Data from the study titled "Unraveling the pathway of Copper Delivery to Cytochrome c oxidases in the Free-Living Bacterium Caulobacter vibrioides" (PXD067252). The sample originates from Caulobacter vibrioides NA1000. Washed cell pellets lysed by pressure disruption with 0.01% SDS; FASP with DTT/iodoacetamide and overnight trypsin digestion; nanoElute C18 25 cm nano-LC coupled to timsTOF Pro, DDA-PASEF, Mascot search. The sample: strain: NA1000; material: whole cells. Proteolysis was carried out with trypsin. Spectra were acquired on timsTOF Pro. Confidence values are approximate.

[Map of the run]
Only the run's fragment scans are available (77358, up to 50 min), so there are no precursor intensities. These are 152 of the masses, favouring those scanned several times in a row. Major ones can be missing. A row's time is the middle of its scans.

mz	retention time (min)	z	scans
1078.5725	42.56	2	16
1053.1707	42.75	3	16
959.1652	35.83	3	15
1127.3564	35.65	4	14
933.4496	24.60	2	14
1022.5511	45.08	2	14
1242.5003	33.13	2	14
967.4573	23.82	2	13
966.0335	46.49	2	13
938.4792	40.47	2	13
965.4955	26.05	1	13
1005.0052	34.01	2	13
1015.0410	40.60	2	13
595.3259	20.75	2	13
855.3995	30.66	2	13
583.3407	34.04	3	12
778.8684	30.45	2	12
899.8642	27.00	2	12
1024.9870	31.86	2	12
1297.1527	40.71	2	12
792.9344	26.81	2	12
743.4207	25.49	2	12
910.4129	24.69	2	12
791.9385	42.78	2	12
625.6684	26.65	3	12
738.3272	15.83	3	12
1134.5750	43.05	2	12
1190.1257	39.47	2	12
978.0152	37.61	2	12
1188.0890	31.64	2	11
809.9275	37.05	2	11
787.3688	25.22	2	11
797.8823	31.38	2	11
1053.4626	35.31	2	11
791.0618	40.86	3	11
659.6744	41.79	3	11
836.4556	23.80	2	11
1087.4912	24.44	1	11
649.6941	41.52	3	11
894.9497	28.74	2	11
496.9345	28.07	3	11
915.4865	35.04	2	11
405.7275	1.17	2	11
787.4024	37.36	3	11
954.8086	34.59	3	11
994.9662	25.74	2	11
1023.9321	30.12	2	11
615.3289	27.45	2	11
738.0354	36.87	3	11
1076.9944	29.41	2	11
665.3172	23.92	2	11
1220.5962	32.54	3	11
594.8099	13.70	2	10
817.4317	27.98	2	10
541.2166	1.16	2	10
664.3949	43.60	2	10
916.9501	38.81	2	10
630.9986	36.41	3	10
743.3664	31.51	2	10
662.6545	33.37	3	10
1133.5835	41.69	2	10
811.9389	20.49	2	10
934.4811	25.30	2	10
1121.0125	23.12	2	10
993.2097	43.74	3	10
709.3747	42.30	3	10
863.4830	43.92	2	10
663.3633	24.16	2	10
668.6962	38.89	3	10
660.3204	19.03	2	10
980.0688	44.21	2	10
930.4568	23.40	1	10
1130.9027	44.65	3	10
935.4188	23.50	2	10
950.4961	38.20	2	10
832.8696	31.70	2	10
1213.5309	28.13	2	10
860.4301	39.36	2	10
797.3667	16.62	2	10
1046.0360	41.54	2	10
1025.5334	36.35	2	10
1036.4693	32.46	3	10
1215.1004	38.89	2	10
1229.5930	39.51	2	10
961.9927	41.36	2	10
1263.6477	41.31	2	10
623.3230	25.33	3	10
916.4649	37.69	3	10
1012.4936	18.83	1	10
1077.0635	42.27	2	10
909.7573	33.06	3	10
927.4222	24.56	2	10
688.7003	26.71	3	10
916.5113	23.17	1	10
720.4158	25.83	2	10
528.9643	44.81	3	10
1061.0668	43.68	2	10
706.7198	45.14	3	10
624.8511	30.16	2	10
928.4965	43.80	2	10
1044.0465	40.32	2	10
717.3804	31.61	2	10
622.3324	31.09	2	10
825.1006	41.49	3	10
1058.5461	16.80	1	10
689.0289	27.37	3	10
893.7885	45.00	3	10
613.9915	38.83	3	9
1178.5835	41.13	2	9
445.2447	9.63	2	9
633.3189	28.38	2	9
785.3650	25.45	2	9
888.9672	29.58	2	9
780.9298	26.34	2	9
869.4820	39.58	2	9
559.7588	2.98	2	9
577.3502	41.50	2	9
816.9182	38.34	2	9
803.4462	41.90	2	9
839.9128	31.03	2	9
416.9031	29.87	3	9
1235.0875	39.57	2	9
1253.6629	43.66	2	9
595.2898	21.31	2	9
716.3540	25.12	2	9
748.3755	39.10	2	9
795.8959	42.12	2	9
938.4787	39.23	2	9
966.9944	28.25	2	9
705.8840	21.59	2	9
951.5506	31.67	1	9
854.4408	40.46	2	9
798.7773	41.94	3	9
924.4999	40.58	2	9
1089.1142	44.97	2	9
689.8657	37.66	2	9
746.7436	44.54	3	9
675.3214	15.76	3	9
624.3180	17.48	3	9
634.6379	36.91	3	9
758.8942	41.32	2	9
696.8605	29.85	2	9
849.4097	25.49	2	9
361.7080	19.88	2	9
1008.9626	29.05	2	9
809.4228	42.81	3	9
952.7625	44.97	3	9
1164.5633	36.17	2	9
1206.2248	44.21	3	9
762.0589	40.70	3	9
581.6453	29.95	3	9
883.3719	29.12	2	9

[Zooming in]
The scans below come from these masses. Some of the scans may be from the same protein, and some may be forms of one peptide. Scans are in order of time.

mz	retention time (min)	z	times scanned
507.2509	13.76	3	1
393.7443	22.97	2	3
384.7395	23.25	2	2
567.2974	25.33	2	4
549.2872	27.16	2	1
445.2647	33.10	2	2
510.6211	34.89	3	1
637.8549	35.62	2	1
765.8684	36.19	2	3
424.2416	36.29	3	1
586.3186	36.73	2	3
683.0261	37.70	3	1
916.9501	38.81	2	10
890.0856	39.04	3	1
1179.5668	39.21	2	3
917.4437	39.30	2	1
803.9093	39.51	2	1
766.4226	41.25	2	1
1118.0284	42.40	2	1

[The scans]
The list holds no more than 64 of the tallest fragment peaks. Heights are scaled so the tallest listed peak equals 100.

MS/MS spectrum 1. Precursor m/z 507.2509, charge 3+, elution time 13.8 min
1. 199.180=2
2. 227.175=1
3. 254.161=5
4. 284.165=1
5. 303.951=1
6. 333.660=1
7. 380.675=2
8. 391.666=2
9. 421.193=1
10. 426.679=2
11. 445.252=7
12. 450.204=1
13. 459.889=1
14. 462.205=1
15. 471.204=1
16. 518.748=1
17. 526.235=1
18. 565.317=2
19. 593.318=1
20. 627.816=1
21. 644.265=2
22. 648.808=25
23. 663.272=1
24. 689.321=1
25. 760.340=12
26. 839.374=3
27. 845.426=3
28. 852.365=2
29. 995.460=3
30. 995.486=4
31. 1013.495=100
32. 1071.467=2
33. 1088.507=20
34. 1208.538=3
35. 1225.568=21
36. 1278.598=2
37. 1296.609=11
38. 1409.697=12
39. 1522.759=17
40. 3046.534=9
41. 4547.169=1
What each peak is: no ion series assigned
Best candidate: no reliable match

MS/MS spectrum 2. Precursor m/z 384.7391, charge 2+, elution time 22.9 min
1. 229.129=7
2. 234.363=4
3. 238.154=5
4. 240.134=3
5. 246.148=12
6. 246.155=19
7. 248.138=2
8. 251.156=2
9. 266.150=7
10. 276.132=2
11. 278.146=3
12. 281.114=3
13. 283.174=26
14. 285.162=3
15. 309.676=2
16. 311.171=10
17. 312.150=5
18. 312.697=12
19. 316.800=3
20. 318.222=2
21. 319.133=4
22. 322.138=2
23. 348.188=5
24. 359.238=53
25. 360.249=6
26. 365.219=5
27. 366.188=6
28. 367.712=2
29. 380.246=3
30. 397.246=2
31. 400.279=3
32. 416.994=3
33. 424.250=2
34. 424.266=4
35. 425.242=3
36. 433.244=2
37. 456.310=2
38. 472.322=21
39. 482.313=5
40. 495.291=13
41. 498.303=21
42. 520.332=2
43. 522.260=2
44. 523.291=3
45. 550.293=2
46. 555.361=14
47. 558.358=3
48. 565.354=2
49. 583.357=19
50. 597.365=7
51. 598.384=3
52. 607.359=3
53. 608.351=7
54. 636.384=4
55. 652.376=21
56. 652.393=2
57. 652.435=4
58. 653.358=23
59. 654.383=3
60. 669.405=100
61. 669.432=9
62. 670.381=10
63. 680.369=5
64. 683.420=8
What each peak is: 246.155 -> y2+, 359.238 -> y3+, 472.322 -> y4+, 555.361 -> y5+, 669.405 -> y6+, 229.129 -> y2-NH3+, 652.376 -> y6-NH3+, 311.171 -> NT(-h2o)L internal
Best candidate: VNT(-h2o)LIAR
Probability correct: 90%
Source protein: Pyruvate dehydrogenase E1 component subunit beta (CCNA_01800, A0A0H3C950)

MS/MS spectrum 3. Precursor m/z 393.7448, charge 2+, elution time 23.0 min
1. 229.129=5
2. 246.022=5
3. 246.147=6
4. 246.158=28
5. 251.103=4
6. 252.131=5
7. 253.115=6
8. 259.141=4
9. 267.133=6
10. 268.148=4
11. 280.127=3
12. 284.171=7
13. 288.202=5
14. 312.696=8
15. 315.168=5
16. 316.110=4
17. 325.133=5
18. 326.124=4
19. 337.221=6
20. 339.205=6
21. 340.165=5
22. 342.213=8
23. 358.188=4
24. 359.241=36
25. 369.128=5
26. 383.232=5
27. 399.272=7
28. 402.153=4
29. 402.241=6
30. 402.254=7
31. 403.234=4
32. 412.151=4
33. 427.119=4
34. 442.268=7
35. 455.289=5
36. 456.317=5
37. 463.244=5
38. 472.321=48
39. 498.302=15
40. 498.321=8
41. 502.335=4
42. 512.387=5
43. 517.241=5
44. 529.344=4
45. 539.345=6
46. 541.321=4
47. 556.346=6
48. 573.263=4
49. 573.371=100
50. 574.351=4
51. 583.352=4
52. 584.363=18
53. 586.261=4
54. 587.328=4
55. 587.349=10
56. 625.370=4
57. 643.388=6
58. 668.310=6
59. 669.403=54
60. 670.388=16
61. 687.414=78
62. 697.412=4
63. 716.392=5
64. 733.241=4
Compared with scan 2, this peptide measures about 18.01 Da heavier. The peaks in common include scan 2's y2+, y3+ and y4+. Shifted by that mass: that scan's y5+ to 573.371, y6+ to 687.414.
What each peak is: 246.158 -> y2+, 359.241 -> y3+, 472.321 -> y4+, 573.371 -> y5+, 687.414 -> y6+, 315.168 -> b3+, 229.129 -> y2-NH3+, 342.213 -> y3-NH3+, 455.289 -> y4-NH3+, 556.346 -> y5-NH3+, 669.403 -> y6-H2O+, 670.388 -> y6-NH3+, 442.268 -> NTLI internal
Best candidate: VNTLIAR
Probability correct: 99%
Source protein: Pyruvate dehydrogenase E1 component subunit beta (CCNA_01800, A0A0H3C950)

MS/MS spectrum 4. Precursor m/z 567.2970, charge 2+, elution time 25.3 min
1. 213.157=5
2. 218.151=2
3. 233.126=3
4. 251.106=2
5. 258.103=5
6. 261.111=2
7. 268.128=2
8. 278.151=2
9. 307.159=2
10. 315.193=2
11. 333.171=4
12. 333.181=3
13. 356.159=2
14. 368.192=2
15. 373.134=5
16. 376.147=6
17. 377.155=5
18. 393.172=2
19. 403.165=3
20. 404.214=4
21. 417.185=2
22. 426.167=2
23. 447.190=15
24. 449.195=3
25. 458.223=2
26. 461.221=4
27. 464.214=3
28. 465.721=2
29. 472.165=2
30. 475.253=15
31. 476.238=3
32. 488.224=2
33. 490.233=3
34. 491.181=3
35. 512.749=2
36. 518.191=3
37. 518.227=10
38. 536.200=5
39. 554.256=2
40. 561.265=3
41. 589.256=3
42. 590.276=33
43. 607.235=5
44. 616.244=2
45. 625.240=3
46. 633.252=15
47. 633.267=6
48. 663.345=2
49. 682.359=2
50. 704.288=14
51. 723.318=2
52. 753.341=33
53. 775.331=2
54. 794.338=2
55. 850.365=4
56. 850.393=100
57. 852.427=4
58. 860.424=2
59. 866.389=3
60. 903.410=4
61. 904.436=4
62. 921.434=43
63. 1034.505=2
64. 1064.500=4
What each peak is: 218.151 -> y2+, 333.181 -> y3+, 404.214 -> y4+, 475.253 -> y5+, 590.276 -> y6+, 753.341 -> y7+, 850.393 -> y8+, 921.434 -> y9+, 461.221 -> y9++, 1034.505 -> y10+, 213.157 -> b2+, 458.223 -> y5-NH3+, 417.185 -> y8-NH3++, 903.410 -> y9-H2O+, 373.134 -> DAAD internal, 447.190 -> APYD internal, 518.227 -> PYDAA internal, 633.252 -> PYDAAD internal
Best candidate: VIAPYDAADAK
Probability correct: 99%
Source protein: Pyruvate dehydrogenase E1 component subunit beta (CCNA_01800, A0A0H3C950)

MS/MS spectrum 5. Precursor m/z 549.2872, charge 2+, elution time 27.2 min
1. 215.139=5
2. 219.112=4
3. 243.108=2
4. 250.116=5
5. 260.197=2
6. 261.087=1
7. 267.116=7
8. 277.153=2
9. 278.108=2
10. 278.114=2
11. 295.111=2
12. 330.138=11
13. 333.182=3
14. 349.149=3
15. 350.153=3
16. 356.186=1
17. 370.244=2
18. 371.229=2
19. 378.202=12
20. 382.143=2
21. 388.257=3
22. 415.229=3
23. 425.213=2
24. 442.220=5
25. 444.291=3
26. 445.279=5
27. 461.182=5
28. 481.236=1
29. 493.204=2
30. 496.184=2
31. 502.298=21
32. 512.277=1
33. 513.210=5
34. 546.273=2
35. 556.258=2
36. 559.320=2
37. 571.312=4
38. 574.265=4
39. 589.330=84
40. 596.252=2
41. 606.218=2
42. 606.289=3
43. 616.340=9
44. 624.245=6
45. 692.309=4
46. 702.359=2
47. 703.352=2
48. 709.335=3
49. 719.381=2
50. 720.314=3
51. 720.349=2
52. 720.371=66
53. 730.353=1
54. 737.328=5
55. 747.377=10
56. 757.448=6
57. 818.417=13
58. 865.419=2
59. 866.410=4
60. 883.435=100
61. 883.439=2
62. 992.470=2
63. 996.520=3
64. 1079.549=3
What each peak is: 260.197 -> y2+, 388.257 -> y3+, 445.279 -> y4+, 502.298 -> y5+, 589.330 -> y6+, 720.371 -> y7+, 883.435 -> y8+, 442.220 -> y8++, 996.520 -> y9+, 215.139 -> b2+, 378.202 -> b3+, 370.244 -> y3-H2O+, 371.229 -> y3-NH3+, 702.359 -> y7-H2O+, 865.419 -> y8-H2O+, 866.410 -> y8-NH3+, 692.309 -> b7-H2O+, 243.108 -> GGQ internal, 267.116 -> YM-CO internal, 277.153 -> LY internal, 295.111 -> YM internal, 330.138 -> SGGQ internal, 382.143 -> YMS internal
Best candidate: TLYMSGGQIK
Probability correct: 99%
Source protein: Pyruvate dehydrogenase E1 component subunit beta (CCNA_01800, A0A0H3C950)
Looks chimeric with: NYAMGDVVAR [z=2] - 278.114 -> b2+, 349.149 -> b3+, 444.291 -> y4+, 559.320 -> y5+, 616.340 -> y6+, 747.377 -> y7+, 818.417 -> y8+

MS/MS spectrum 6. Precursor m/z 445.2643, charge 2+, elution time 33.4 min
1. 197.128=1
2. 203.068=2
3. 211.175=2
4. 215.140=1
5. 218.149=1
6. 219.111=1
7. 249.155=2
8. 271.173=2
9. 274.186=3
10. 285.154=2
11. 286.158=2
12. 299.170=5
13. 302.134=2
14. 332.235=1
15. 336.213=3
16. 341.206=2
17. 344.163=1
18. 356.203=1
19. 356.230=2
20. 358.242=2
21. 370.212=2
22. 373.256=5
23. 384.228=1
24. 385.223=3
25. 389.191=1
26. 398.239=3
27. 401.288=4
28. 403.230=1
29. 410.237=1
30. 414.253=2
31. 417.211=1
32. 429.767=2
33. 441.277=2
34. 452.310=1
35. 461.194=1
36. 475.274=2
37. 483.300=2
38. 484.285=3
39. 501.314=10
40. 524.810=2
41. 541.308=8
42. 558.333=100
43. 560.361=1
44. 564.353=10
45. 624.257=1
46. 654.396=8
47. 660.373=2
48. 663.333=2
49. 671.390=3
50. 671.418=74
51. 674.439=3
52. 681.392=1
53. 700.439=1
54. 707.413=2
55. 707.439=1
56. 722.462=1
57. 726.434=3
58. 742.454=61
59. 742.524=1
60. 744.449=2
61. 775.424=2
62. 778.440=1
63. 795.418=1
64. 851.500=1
What each peak is: 274.186 -> y2+, 373.256 -> y3+, 501.314 -> y4+, 558.333 -> y5+, 671.418 -> y6+, 336.213 -> y6++, 742.454 -> y7+, 219.111 -> b2+, 356.230 -> y3-NH3+, 483.300 -> y4-H2O+, 484.285 -> y4-NH3+, 541.308 -> y5-NH3+, 654.396 -> y6-NH3+, 285.154 -> GQV internal, 299.170 -> IGQ internal, 398.239 -> IGQV internal
Best candidate: FAIGQVVR
Probability correct: 99%
Source protein: Heat shock protein HspQ (CCNA_01685, A0A0H3C803)

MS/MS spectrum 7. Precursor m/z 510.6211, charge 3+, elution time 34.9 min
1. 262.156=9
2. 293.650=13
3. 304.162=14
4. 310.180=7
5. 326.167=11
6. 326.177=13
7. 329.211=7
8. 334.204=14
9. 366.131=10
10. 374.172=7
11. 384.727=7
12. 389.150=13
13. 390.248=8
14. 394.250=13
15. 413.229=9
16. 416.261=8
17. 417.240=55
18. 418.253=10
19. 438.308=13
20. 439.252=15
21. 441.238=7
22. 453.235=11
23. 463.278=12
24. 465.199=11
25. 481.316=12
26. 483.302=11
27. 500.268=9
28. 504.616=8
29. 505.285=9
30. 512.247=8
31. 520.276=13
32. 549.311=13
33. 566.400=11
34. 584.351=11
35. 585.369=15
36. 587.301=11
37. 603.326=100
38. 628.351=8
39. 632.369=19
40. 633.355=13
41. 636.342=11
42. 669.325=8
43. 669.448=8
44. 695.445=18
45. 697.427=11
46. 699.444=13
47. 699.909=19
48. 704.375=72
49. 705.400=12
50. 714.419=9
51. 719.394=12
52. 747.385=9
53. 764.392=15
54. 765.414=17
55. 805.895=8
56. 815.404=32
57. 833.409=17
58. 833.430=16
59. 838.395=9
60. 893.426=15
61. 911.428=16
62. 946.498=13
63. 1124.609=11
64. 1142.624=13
What each peak is: 304.162 -> y2+, 417.240 -> y3+, 603.326 -> y4+, 704.375 -> y5+, 833.409 -> y6+, 946.498 -> y7+, 1142.624 -> y9+, 699.909 -> y11++, 584.351 -> b5+, 293.650 -> y4-NH3++, 815.404 -> y6-H2O+, 1124.609 -> y9-H2O+, 504.616 -> parent-H2O+++, 438.308 -> KPVL internal, 439.252 -> PVLE internal
Best candidate: MKKPVLETWLER
Probability correct: 99%
Source protein: UPF0114 protein CCNA_01088 (CCNA_01088, A0A0H3C751)

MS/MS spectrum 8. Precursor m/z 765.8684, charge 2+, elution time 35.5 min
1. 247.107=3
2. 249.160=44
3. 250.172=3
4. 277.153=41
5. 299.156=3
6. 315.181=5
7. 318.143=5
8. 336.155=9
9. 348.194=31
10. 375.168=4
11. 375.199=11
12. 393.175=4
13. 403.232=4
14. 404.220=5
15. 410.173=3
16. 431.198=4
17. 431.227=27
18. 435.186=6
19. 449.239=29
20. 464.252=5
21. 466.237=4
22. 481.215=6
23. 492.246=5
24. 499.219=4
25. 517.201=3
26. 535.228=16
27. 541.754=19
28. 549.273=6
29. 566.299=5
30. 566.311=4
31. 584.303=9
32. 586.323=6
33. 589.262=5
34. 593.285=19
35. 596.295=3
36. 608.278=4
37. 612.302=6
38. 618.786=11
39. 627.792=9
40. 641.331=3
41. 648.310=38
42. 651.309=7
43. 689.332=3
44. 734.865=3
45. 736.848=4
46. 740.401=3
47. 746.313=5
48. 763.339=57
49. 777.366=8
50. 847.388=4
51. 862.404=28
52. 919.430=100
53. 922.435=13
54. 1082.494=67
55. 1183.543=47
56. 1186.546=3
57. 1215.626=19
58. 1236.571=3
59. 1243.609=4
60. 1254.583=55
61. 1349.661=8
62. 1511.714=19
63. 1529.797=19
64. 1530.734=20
What each peak is: 375.199 -> y3+, 535.228 -> y4+, 648.310 -> y5+, 763.339 -> y6+, 862.404 -> y7+, 919.430 -> y8+, 1082.494 -> y9+, 541.754 -> y9++, 1183.543 -> y10+, 1254.583 -> y11+, 627.792 -> y11++, 277.153 -> b2+, 348.194 -> b3+, 449.239 -> b4+, 612.302 -> b5+, 746.313 -> y6-NH3+, 1236.571 -> y11-H2O+, 618.786 -> y11-H2O++, 1349.661 -> y12-H2O+, 431.227 -> b4-H2O+, 651.309 -> b6-H2O+, 249.160 -> a2+, 1530.734 -> parent+, 318.143 -> ATY-H2O internal, 336.155 -> ATY internal, 393.175 -> ATYG internal, 435.186 -> YGVD internal
Best candidate: YLATYGVDLC(cam)EAR
Probability correct: 99%
Source protein: Competence/damage-inducible protein CinA (CCNA_02756, A0A0H3CBF9)

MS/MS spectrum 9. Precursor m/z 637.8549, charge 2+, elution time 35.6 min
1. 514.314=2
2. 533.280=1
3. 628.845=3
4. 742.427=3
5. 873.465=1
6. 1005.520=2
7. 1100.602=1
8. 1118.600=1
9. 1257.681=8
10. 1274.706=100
What each peak is: 533.280 -> y4+, 1005.520 -> y8+, 1118.600 -> y9+, 514.314 -> b4+, 742.427 -> b6+, 873.465 -> b7+, 1100.602 -> b9+, 628.845 -> parent-H2O++, 1274.706 -> parent+
Best candidate: RLPFVEMQVR
Probability correct: 90%
Source protein: FtsZ-localized protein A (fzlA, A0A0H3CDY2)

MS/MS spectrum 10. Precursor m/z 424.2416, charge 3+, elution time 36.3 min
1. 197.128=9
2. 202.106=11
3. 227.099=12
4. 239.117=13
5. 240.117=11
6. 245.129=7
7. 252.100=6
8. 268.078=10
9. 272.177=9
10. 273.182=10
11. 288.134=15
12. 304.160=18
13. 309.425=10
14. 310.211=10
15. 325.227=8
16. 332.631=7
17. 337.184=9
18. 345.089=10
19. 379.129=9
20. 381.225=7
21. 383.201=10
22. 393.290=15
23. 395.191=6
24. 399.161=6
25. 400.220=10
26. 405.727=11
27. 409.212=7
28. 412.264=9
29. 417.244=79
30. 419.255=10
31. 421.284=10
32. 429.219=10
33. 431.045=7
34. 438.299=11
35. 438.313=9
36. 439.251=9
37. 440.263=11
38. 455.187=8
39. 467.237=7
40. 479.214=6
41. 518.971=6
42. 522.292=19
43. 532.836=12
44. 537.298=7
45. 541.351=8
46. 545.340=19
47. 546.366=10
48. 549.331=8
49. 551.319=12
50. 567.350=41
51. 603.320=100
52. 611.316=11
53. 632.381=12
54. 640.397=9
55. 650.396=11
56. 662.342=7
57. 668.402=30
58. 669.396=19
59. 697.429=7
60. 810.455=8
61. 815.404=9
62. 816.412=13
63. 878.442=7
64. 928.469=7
Against scan 7, the neutral mass is about 259.14 Da lighter. Shared peaks include scan 7's y2+, y3+ and y4+.
What each peak is: 304.160 -> y2+, 417.244 -> y3+, 603.320 -> y4+, 325.227 -> b3+, 438.313 -> b4+, 567.350 -> b5+, 668.402 -> b6+, 400.220 -> y3-NH3+, 815.404 -> y6-H2O+, 421.284 -> b4-NH3+, 549.331 -> b5-H2O+, 650.396 -> b6-H2O+, 310.211 -> PVL internal
Best candidate: KPVLETWLER
Probability correct: 99%
Source protein: UPF0114 protein CCNA_01088 (CCNA_01088, A0A0H3C751)

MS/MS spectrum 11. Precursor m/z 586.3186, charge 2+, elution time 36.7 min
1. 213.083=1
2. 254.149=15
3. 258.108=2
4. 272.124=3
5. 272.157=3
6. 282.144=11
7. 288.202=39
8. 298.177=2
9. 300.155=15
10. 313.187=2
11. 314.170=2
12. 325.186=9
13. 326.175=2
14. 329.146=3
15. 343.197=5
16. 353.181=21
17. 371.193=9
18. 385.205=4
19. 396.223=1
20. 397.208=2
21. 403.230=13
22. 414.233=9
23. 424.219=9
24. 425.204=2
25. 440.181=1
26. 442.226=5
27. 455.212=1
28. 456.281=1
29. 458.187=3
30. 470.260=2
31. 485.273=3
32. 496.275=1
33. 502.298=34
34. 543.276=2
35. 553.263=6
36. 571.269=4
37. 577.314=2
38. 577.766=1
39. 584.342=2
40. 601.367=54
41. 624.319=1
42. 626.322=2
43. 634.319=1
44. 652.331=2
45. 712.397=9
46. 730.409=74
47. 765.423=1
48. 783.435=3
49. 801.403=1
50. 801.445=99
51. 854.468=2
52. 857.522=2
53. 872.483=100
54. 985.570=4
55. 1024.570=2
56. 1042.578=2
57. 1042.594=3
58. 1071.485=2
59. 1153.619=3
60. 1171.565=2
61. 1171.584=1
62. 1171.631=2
What each peak is: 288.202 -> y2+, 403.230 -> y3+, 502.298 -> y4+, 601.367 -> y5+, 730.409 -> y6+, 801.445 -> y7+, 872.483 -> y8+, 985.570 -> y9+, 1042.594 -> y10+, 300.155 -> b3+, 371.193 -> b4+, 442.226 -> b5+, 571.269 -> b6+, 485.273 -> y4-NH3+, 584.342 -> y5-NH3+, 712.397 -> y6-H2O+, 783.435 -> y7-H2O+, 854.468 -> y8-H2O+, 1024.570 -> y10-H2O+, 282.144 -> b3-H2O+, 353.181 -> b4-H2O+, 424.219 -> b5-H2O+, 553.263 -> b6-H2O+, 652.331 -> b7-H2O+, 272.157 -> a3+, 343.197 -> a4+, 414.233 -> a5+, 543.276 -> a6+, 577.314 -> parent-H2O++, 1171.631 -> parent+, 272.124 -> AAE internal, 313.187 -> GIAA internal, 314.170 -> VVD internal, 385.205 -> IAAE internal
Best candidate: EGIAAEVVDLR
Probability correct: 99%
Source protein: Pyruvate dehydrogenase E1 component subunit beta (CCNA_01800, A0A0H3C950)

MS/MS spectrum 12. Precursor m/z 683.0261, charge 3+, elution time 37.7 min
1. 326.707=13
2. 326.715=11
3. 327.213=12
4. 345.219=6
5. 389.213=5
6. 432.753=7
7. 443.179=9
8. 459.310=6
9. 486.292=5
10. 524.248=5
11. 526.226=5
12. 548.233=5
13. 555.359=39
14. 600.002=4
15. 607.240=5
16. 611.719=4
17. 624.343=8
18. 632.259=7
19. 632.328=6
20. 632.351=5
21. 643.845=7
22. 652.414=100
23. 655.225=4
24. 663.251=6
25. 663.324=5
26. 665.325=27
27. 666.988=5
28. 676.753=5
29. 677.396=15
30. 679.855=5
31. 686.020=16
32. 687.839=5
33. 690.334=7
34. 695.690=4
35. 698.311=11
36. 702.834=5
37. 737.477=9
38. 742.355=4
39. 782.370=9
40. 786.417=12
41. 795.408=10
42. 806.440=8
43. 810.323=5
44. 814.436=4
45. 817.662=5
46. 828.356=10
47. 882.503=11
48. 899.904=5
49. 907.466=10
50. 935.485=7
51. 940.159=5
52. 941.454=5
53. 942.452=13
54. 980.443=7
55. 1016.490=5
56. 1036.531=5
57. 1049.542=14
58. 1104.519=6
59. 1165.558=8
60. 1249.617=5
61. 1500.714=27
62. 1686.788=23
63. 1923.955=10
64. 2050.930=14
What each peak is: 345.219 -> y3+, 555.359 -> y5+, 652.414 -> y6+, 326.707 -> y6++, 882.503 -> y8+, 677.396 -> b6+, 806.440 -> b7+, 935.485 -> b8+, 1036.531 -> b9+, 1165.558 -> b10+, 327.213 -> y3-H2O+, 432.753 -> y8-H2O++
Best candidate: AILEHIEETETEPPLLGR
Probability correct: 90%
Source protein: FtsZ-localized protein A (fzlA, A0A0H3CDY2)

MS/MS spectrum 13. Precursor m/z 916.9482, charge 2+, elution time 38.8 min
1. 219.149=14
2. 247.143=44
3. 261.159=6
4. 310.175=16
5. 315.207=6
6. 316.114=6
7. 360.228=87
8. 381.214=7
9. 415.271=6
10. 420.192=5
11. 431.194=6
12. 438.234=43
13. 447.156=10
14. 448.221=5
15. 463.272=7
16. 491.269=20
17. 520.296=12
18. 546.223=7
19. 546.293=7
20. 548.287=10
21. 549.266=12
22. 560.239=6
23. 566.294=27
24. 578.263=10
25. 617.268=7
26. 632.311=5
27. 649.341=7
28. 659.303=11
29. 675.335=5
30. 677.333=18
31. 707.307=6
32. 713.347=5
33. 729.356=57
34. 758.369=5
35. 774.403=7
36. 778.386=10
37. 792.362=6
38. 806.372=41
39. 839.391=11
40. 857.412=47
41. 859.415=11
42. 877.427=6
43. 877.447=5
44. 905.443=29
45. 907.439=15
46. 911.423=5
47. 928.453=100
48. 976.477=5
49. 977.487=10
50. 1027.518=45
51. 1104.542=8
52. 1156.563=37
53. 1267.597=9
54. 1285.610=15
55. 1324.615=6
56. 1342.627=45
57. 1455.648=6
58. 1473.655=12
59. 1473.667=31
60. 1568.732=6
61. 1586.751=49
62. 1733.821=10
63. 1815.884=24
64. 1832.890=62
What each peak is: 310.175 -> y2+, 381.214 -> y3+, 438.234 -> y4+, 566.294 -> y5+, 729.356 -> y6+, 857.412 -> y7+, 928.453 -> y8+, 1027.518 -> y9+, 1156.563 -> y10+, 1285.610 -> y11+, 1342.627 -> y12+, 1473.667 -> y13+, 1586.751 -> y14+, 1733.821 -> y15+, 247.143 -> b2+, 360.228 -> b3+, 491.269 -> b4+, 548.287 -> b5+, 677.333 -> b6+, 806.372 -> b7+, 905.443 -> b8+, 976.477 -> b9+, 1104.542 -> b10+, 1267.597 -> b11+, 549.266 -> y5-NH3+, 911.423 -> y8-NH3+, 1324.615 -> y12-H2O+, 1455.648 -> y13-H2O+, 1568.732 -> y14-H2O+, 219.149 -> a2+, 463.272 -> a4+, 520.296 -> a5+, 649.341 -> a6+, 877.447 -> a8+, 1832.890 -> parent+, 261.159 -> FL internal, 316.114 -> GEE internal, 431.194 -> LMGE internal, 447.156 -> MGEE internal
Best candidate: VFLMGEEVAQYQGAYK
Probability correct: 99%
Source protein: Pyruvate dehydrogenase E1 component subunit beta (CCNA_01800, A0A0H3C950)

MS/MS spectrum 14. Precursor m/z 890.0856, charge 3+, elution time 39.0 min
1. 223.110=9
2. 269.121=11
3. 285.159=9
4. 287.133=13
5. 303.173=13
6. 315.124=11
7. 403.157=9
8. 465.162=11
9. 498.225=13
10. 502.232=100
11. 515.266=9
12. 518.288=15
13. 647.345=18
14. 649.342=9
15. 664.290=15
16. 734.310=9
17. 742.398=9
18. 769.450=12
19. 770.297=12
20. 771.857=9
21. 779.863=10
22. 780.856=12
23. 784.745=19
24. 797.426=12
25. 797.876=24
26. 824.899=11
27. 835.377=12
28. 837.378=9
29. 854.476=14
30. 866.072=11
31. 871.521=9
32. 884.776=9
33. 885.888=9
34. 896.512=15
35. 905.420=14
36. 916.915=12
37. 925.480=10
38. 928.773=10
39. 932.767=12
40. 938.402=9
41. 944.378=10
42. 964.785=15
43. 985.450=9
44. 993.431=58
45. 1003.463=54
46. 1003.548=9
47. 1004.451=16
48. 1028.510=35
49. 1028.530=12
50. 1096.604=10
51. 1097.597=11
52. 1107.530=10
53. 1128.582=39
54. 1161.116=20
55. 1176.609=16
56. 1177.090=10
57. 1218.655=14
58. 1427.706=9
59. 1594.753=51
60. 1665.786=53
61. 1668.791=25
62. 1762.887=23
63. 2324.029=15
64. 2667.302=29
What each peak is: 303.173 -> y3+, 734.310 -> y7+, 835.377 -> y8+, 1003.463 -> y10+, 502.232 -> y10++, 797.426 -> b7+, 896.512 -> b8+, 1594.753 -> b14+, 797.876 -> b14++, 1665.786 -> b15+, 985.450 -> y10-H2O+, 993.431 -> y19-NH3++, 824.899 -> b15-NH3++, 465.162 -> SFDD internal
Best candidate: VALERPMVSFSFDDAPATAC(cam)EAGAR
Probability correct: 90%
Source protein: Chitooligosaccharide deacetylase (hfsH, A0A0H3C9Z1)

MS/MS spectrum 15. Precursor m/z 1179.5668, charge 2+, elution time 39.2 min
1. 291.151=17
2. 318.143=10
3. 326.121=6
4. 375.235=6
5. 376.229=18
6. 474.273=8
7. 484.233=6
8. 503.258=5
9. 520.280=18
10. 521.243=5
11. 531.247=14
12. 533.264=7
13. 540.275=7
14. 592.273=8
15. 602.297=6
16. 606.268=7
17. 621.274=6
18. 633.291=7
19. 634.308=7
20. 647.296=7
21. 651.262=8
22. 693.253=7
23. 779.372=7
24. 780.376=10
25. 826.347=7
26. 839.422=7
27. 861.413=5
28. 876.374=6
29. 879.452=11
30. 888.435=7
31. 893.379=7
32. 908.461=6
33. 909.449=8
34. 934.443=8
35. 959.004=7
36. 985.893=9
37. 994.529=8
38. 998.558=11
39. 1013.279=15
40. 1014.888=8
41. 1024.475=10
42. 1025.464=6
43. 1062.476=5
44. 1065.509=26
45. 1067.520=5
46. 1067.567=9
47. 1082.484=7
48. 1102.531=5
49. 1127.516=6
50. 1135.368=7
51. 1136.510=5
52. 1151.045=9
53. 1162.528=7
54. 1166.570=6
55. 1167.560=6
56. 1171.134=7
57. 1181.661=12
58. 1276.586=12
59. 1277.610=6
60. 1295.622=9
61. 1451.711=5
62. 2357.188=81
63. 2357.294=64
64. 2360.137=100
What each peak is: no ion series assigned
Best candidate: unknown
Some peaks fit a peptide that may have been co-isolated: AYATLMQQNGLTPETYEASLR [z=2] - 375.235 -> y3+, 520.280 -> b5+, 779.372 -> b7+, 839.422 -> y7+, 1166.570 -> y10+

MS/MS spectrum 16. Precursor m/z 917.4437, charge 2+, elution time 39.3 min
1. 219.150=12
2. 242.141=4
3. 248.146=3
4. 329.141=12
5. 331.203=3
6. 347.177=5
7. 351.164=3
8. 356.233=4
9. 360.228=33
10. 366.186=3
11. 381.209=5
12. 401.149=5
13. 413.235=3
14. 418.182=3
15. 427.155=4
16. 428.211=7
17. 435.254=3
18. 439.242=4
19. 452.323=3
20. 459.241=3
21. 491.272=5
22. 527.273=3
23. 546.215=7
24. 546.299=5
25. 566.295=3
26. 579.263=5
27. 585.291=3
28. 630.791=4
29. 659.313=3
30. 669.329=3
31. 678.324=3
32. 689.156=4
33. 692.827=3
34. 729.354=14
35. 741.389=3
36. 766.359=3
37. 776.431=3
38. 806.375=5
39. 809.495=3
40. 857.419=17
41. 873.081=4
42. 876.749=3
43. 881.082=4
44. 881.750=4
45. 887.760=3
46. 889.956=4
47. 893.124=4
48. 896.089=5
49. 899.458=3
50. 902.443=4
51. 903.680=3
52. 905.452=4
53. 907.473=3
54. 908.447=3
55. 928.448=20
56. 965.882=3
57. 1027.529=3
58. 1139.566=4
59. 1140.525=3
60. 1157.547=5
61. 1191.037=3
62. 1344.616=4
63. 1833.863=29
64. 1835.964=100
What each peak is: 381.209 -> y3+, 566.295 -> y5+, 729.354 -> y6+, 857.419 -> y7+, 928.448 -> y8+, 1027.529 -> y9+, 360.228 -> b3+, 491.272 -> b4+, 806.375 -> b7+, 905.452 -> b8+, 659.313 -> b6-H2O+, 219.150 -> a2+, 908.447 -> parent-NH3++
Best candidate: VFLMGEEVAQYQGAYK via the M+1 peak
Probability correct: 85%
Competing matches: anything else (confidence 15%)
Source protein: Pyruvate dehydrogenase E1 component subunit beta (CCNA_01800, A0A0H3C950)

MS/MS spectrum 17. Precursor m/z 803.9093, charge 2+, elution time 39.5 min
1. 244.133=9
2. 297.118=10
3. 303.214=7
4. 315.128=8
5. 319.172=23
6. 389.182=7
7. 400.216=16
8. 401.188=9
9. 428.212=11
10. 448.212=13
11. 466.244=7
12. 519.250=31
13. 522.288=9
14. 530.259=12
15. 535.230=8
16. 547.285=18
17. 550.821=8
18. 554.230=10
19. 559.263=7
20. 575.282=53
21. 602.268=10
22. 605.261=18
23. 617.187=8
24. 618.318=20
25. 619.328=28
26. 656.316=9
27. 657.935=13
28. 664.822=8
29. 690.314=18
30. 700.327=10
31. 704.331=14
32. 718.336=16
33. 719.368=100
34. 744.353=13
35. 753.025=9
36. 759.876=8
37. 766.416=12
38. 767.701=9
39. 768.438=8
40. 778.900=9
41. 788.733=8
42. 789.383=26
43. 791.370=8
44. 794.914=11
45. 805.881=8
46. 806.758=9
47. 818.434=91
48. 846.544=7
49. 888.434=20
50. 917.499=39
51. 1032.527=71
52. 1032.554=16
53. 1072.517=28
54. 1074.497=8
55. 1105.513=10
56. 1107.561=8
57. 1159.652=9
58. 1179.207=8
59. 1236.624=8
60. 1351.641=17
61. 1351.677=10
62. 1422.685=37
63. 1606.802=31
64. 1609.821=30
What each peak is: 319.172 -> y3+, 448.212 -> y4+, 519.250 -> y5+, 618.318 -> y6+, 719.368 -> y7+, 818.434 -> y8+, 917.499 -> y9+, 1032.527 -> y10+, 1236.624 -> y12+, 1351.641 -> y13+, 1422.685 -> y14+, 428.212 -> b5+, 575.282 -> b6+, 690.314 -> b7+, 789.383 -> b8+, 888.434 -> b9+, 759.876 -> y15-NH3++, 400.216 -> a5+, 547.285 -> a6+, 794.914 -> parent-H2O++, 1606.802 -> parent+
Best candidate: ALADGFDVVTVAEGSR
Probability correct: 99%
Source protein: Chitooligosaccharide deacetylase (hfsH, A0A0H3C9Z1)

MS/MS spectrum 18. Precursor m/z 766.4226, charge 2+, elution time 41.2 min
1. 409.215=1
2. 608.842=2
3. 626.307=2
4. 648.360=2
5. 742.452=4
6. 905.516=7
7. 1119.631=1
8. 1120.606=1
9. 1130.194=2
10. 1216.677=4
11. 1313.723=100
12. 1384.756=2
What each peak is: 742.452 -> y7+, 905.516 -> y8+, 1119.631 -> y10+, 1216.677 -> y11+, 608.842 -> y11++, 1313.723 -> y12+, 1384.756 -> y13+, 648.360 -> y12-H2O++
Best candidate: FAPPDVYGANLVLR
Probability correct: 90%
Source protein: Competence/damage-inducible protein CinA (CCNA_02756, A0A0H3CBF9)

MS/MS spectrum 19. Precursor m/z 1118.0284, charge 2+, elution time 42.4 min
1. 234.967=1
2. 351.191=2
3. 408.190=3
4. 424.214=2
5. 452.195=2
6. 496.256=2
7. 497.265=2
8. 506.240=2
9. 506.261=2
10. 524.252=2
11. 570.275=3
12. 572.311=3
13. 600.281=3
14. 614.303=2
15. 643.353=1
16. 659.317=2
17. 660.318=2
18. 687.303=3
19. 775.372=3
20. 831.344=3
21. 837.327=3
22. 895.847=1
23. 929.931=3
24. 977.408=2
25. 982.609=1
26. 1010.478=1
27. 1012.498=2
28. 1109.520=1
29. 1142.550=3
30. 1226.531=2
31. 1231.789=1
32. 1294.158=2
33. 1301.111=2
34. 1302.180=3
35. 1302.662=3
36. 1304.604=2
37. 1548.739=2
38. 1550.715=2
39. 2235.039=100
What each peak is: 572.311 -> y5+, 643.353 -> y6+, 1304.604 -> y11+, 1548.739 -> y13+, 929.931 -> y15++, 524.252 -> b5+, 687.303 -> b6+, 506.240 -> b5-H2O+, 496.256 -> a5+, 659.317 -> a6+, 1109.520 -> parent-NH3++, 2235.039 -> parent+
Best candidate: SFAAFYPFYMTEHANPVSR
Probability correct: 90%
Source protein: DUF962 domain-containing protein (CCNA_03266, A0A0H3CEF9)

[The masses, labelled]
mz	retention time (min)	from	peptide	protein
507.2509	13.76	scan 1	unknown	-
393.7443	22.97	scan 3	VNTLIAR	Pyruvate dehydrogenase E1 component subunit beta (A0A0H3C950)
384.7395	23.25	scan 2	VNT(-h2o)LIAR	Pyruvate dehydrogenase E1 component subunit beta (A0A0H3C950)
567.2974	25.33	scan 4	VIAPYDAADAK	Pyruvate dehydrogenase E1 component subunit beta (A0A0H3C950)
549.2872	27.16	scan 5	TLYMSGGQIK	Pyruvate dehydrogenase E1 component subunit beta (A0A0H3C950)
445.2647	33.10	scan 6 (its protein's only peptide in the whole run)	FAIGQVVR	Heat shock protein HspQ (A0A0H3C803) (rests on one peptide)
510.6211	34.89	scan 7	MKKPVLETWLER	UPF0114 protein CCNA_01088 (A0A0H3C751)
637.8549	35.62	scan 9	RLPFVEMQVR	fzlA
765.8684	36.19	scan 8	YLATYGVDLC(cam)EAR	Competence/damage-inducible protein CinA (A0A0H3CBF9)
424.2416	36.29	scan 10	KPVLETWLER	UPF0114 protein CCNA_01088 (A0A0H3C751)
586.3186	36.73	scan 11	EGIAAEVVDLR	Pyruvate dehydrogenase E1 component subunit beta (A0A0H3C950)
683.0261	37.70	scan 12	AILEHIEETETEPPLLGR	fzlA
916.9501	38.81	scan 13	VFLMGEEVAQYQGAYK	Pyruvate dehydrogenase E1 component subunit beta (A0A0H3C950)
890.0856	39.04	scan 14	VALERPMVSFSFDDAPATAC(cam)EAGAR	hfsH
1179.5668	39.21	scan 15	unknown	-
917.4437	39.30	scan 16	VFLMGEEVAQYQGAYK via the M+1 peak	Pyruvate dehydrogenase E1 component subunit beta (A0A0H3C950)
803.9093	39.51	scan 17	ALADGFDVVTVAEGSR	hfsH
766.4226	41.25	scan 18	FAPPDVYGANLVLR	Competence/damage-inducible protein CinA (A0A0H3CBF9)
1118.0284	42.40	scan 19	SFAAFYPFYMTEHANPVSR	DUF962 domain-containing protein (A0A0H3CEF9)

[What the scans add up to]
- Scans 2, 3, 4, 5, 11, 13 and 16: 5 peptides of Pyruvate dehydrogenase E1 component subunit beta (CCNA_01800, A0A0H3C950). These scans cover residues 69-75, 148-163, 225-234, 269-279 and 351-361 of its 450 residues.
- Scans 7 and 10: 2 peptides of UPF0114 protein CCNA_01088 (CCNA_01088, A0A0H3C751). These scans cover residues 1-12 of its 175 residues.
- Scans 8 and 18: 2 peptides of Competence/damage-inducible protein CinA (CCNA_02756, A0A0H3CBF9). These scans cover residues 32-44 and 206-219 of its 252 residues.
- Scans 9 and 12: 2 peptides of FtsZ-localized protein A (fzlA, A0A0H3CDY2). These scans cover residues 27-36 and 72-89 of its 228 residues.
- Scans 14 and 17: 2 peptides of Chitooligosaccharide deacetylase (hfsH, A0A0H3C9Z1). These scans cover residues 36-60 and 238-253 of its 257 residues.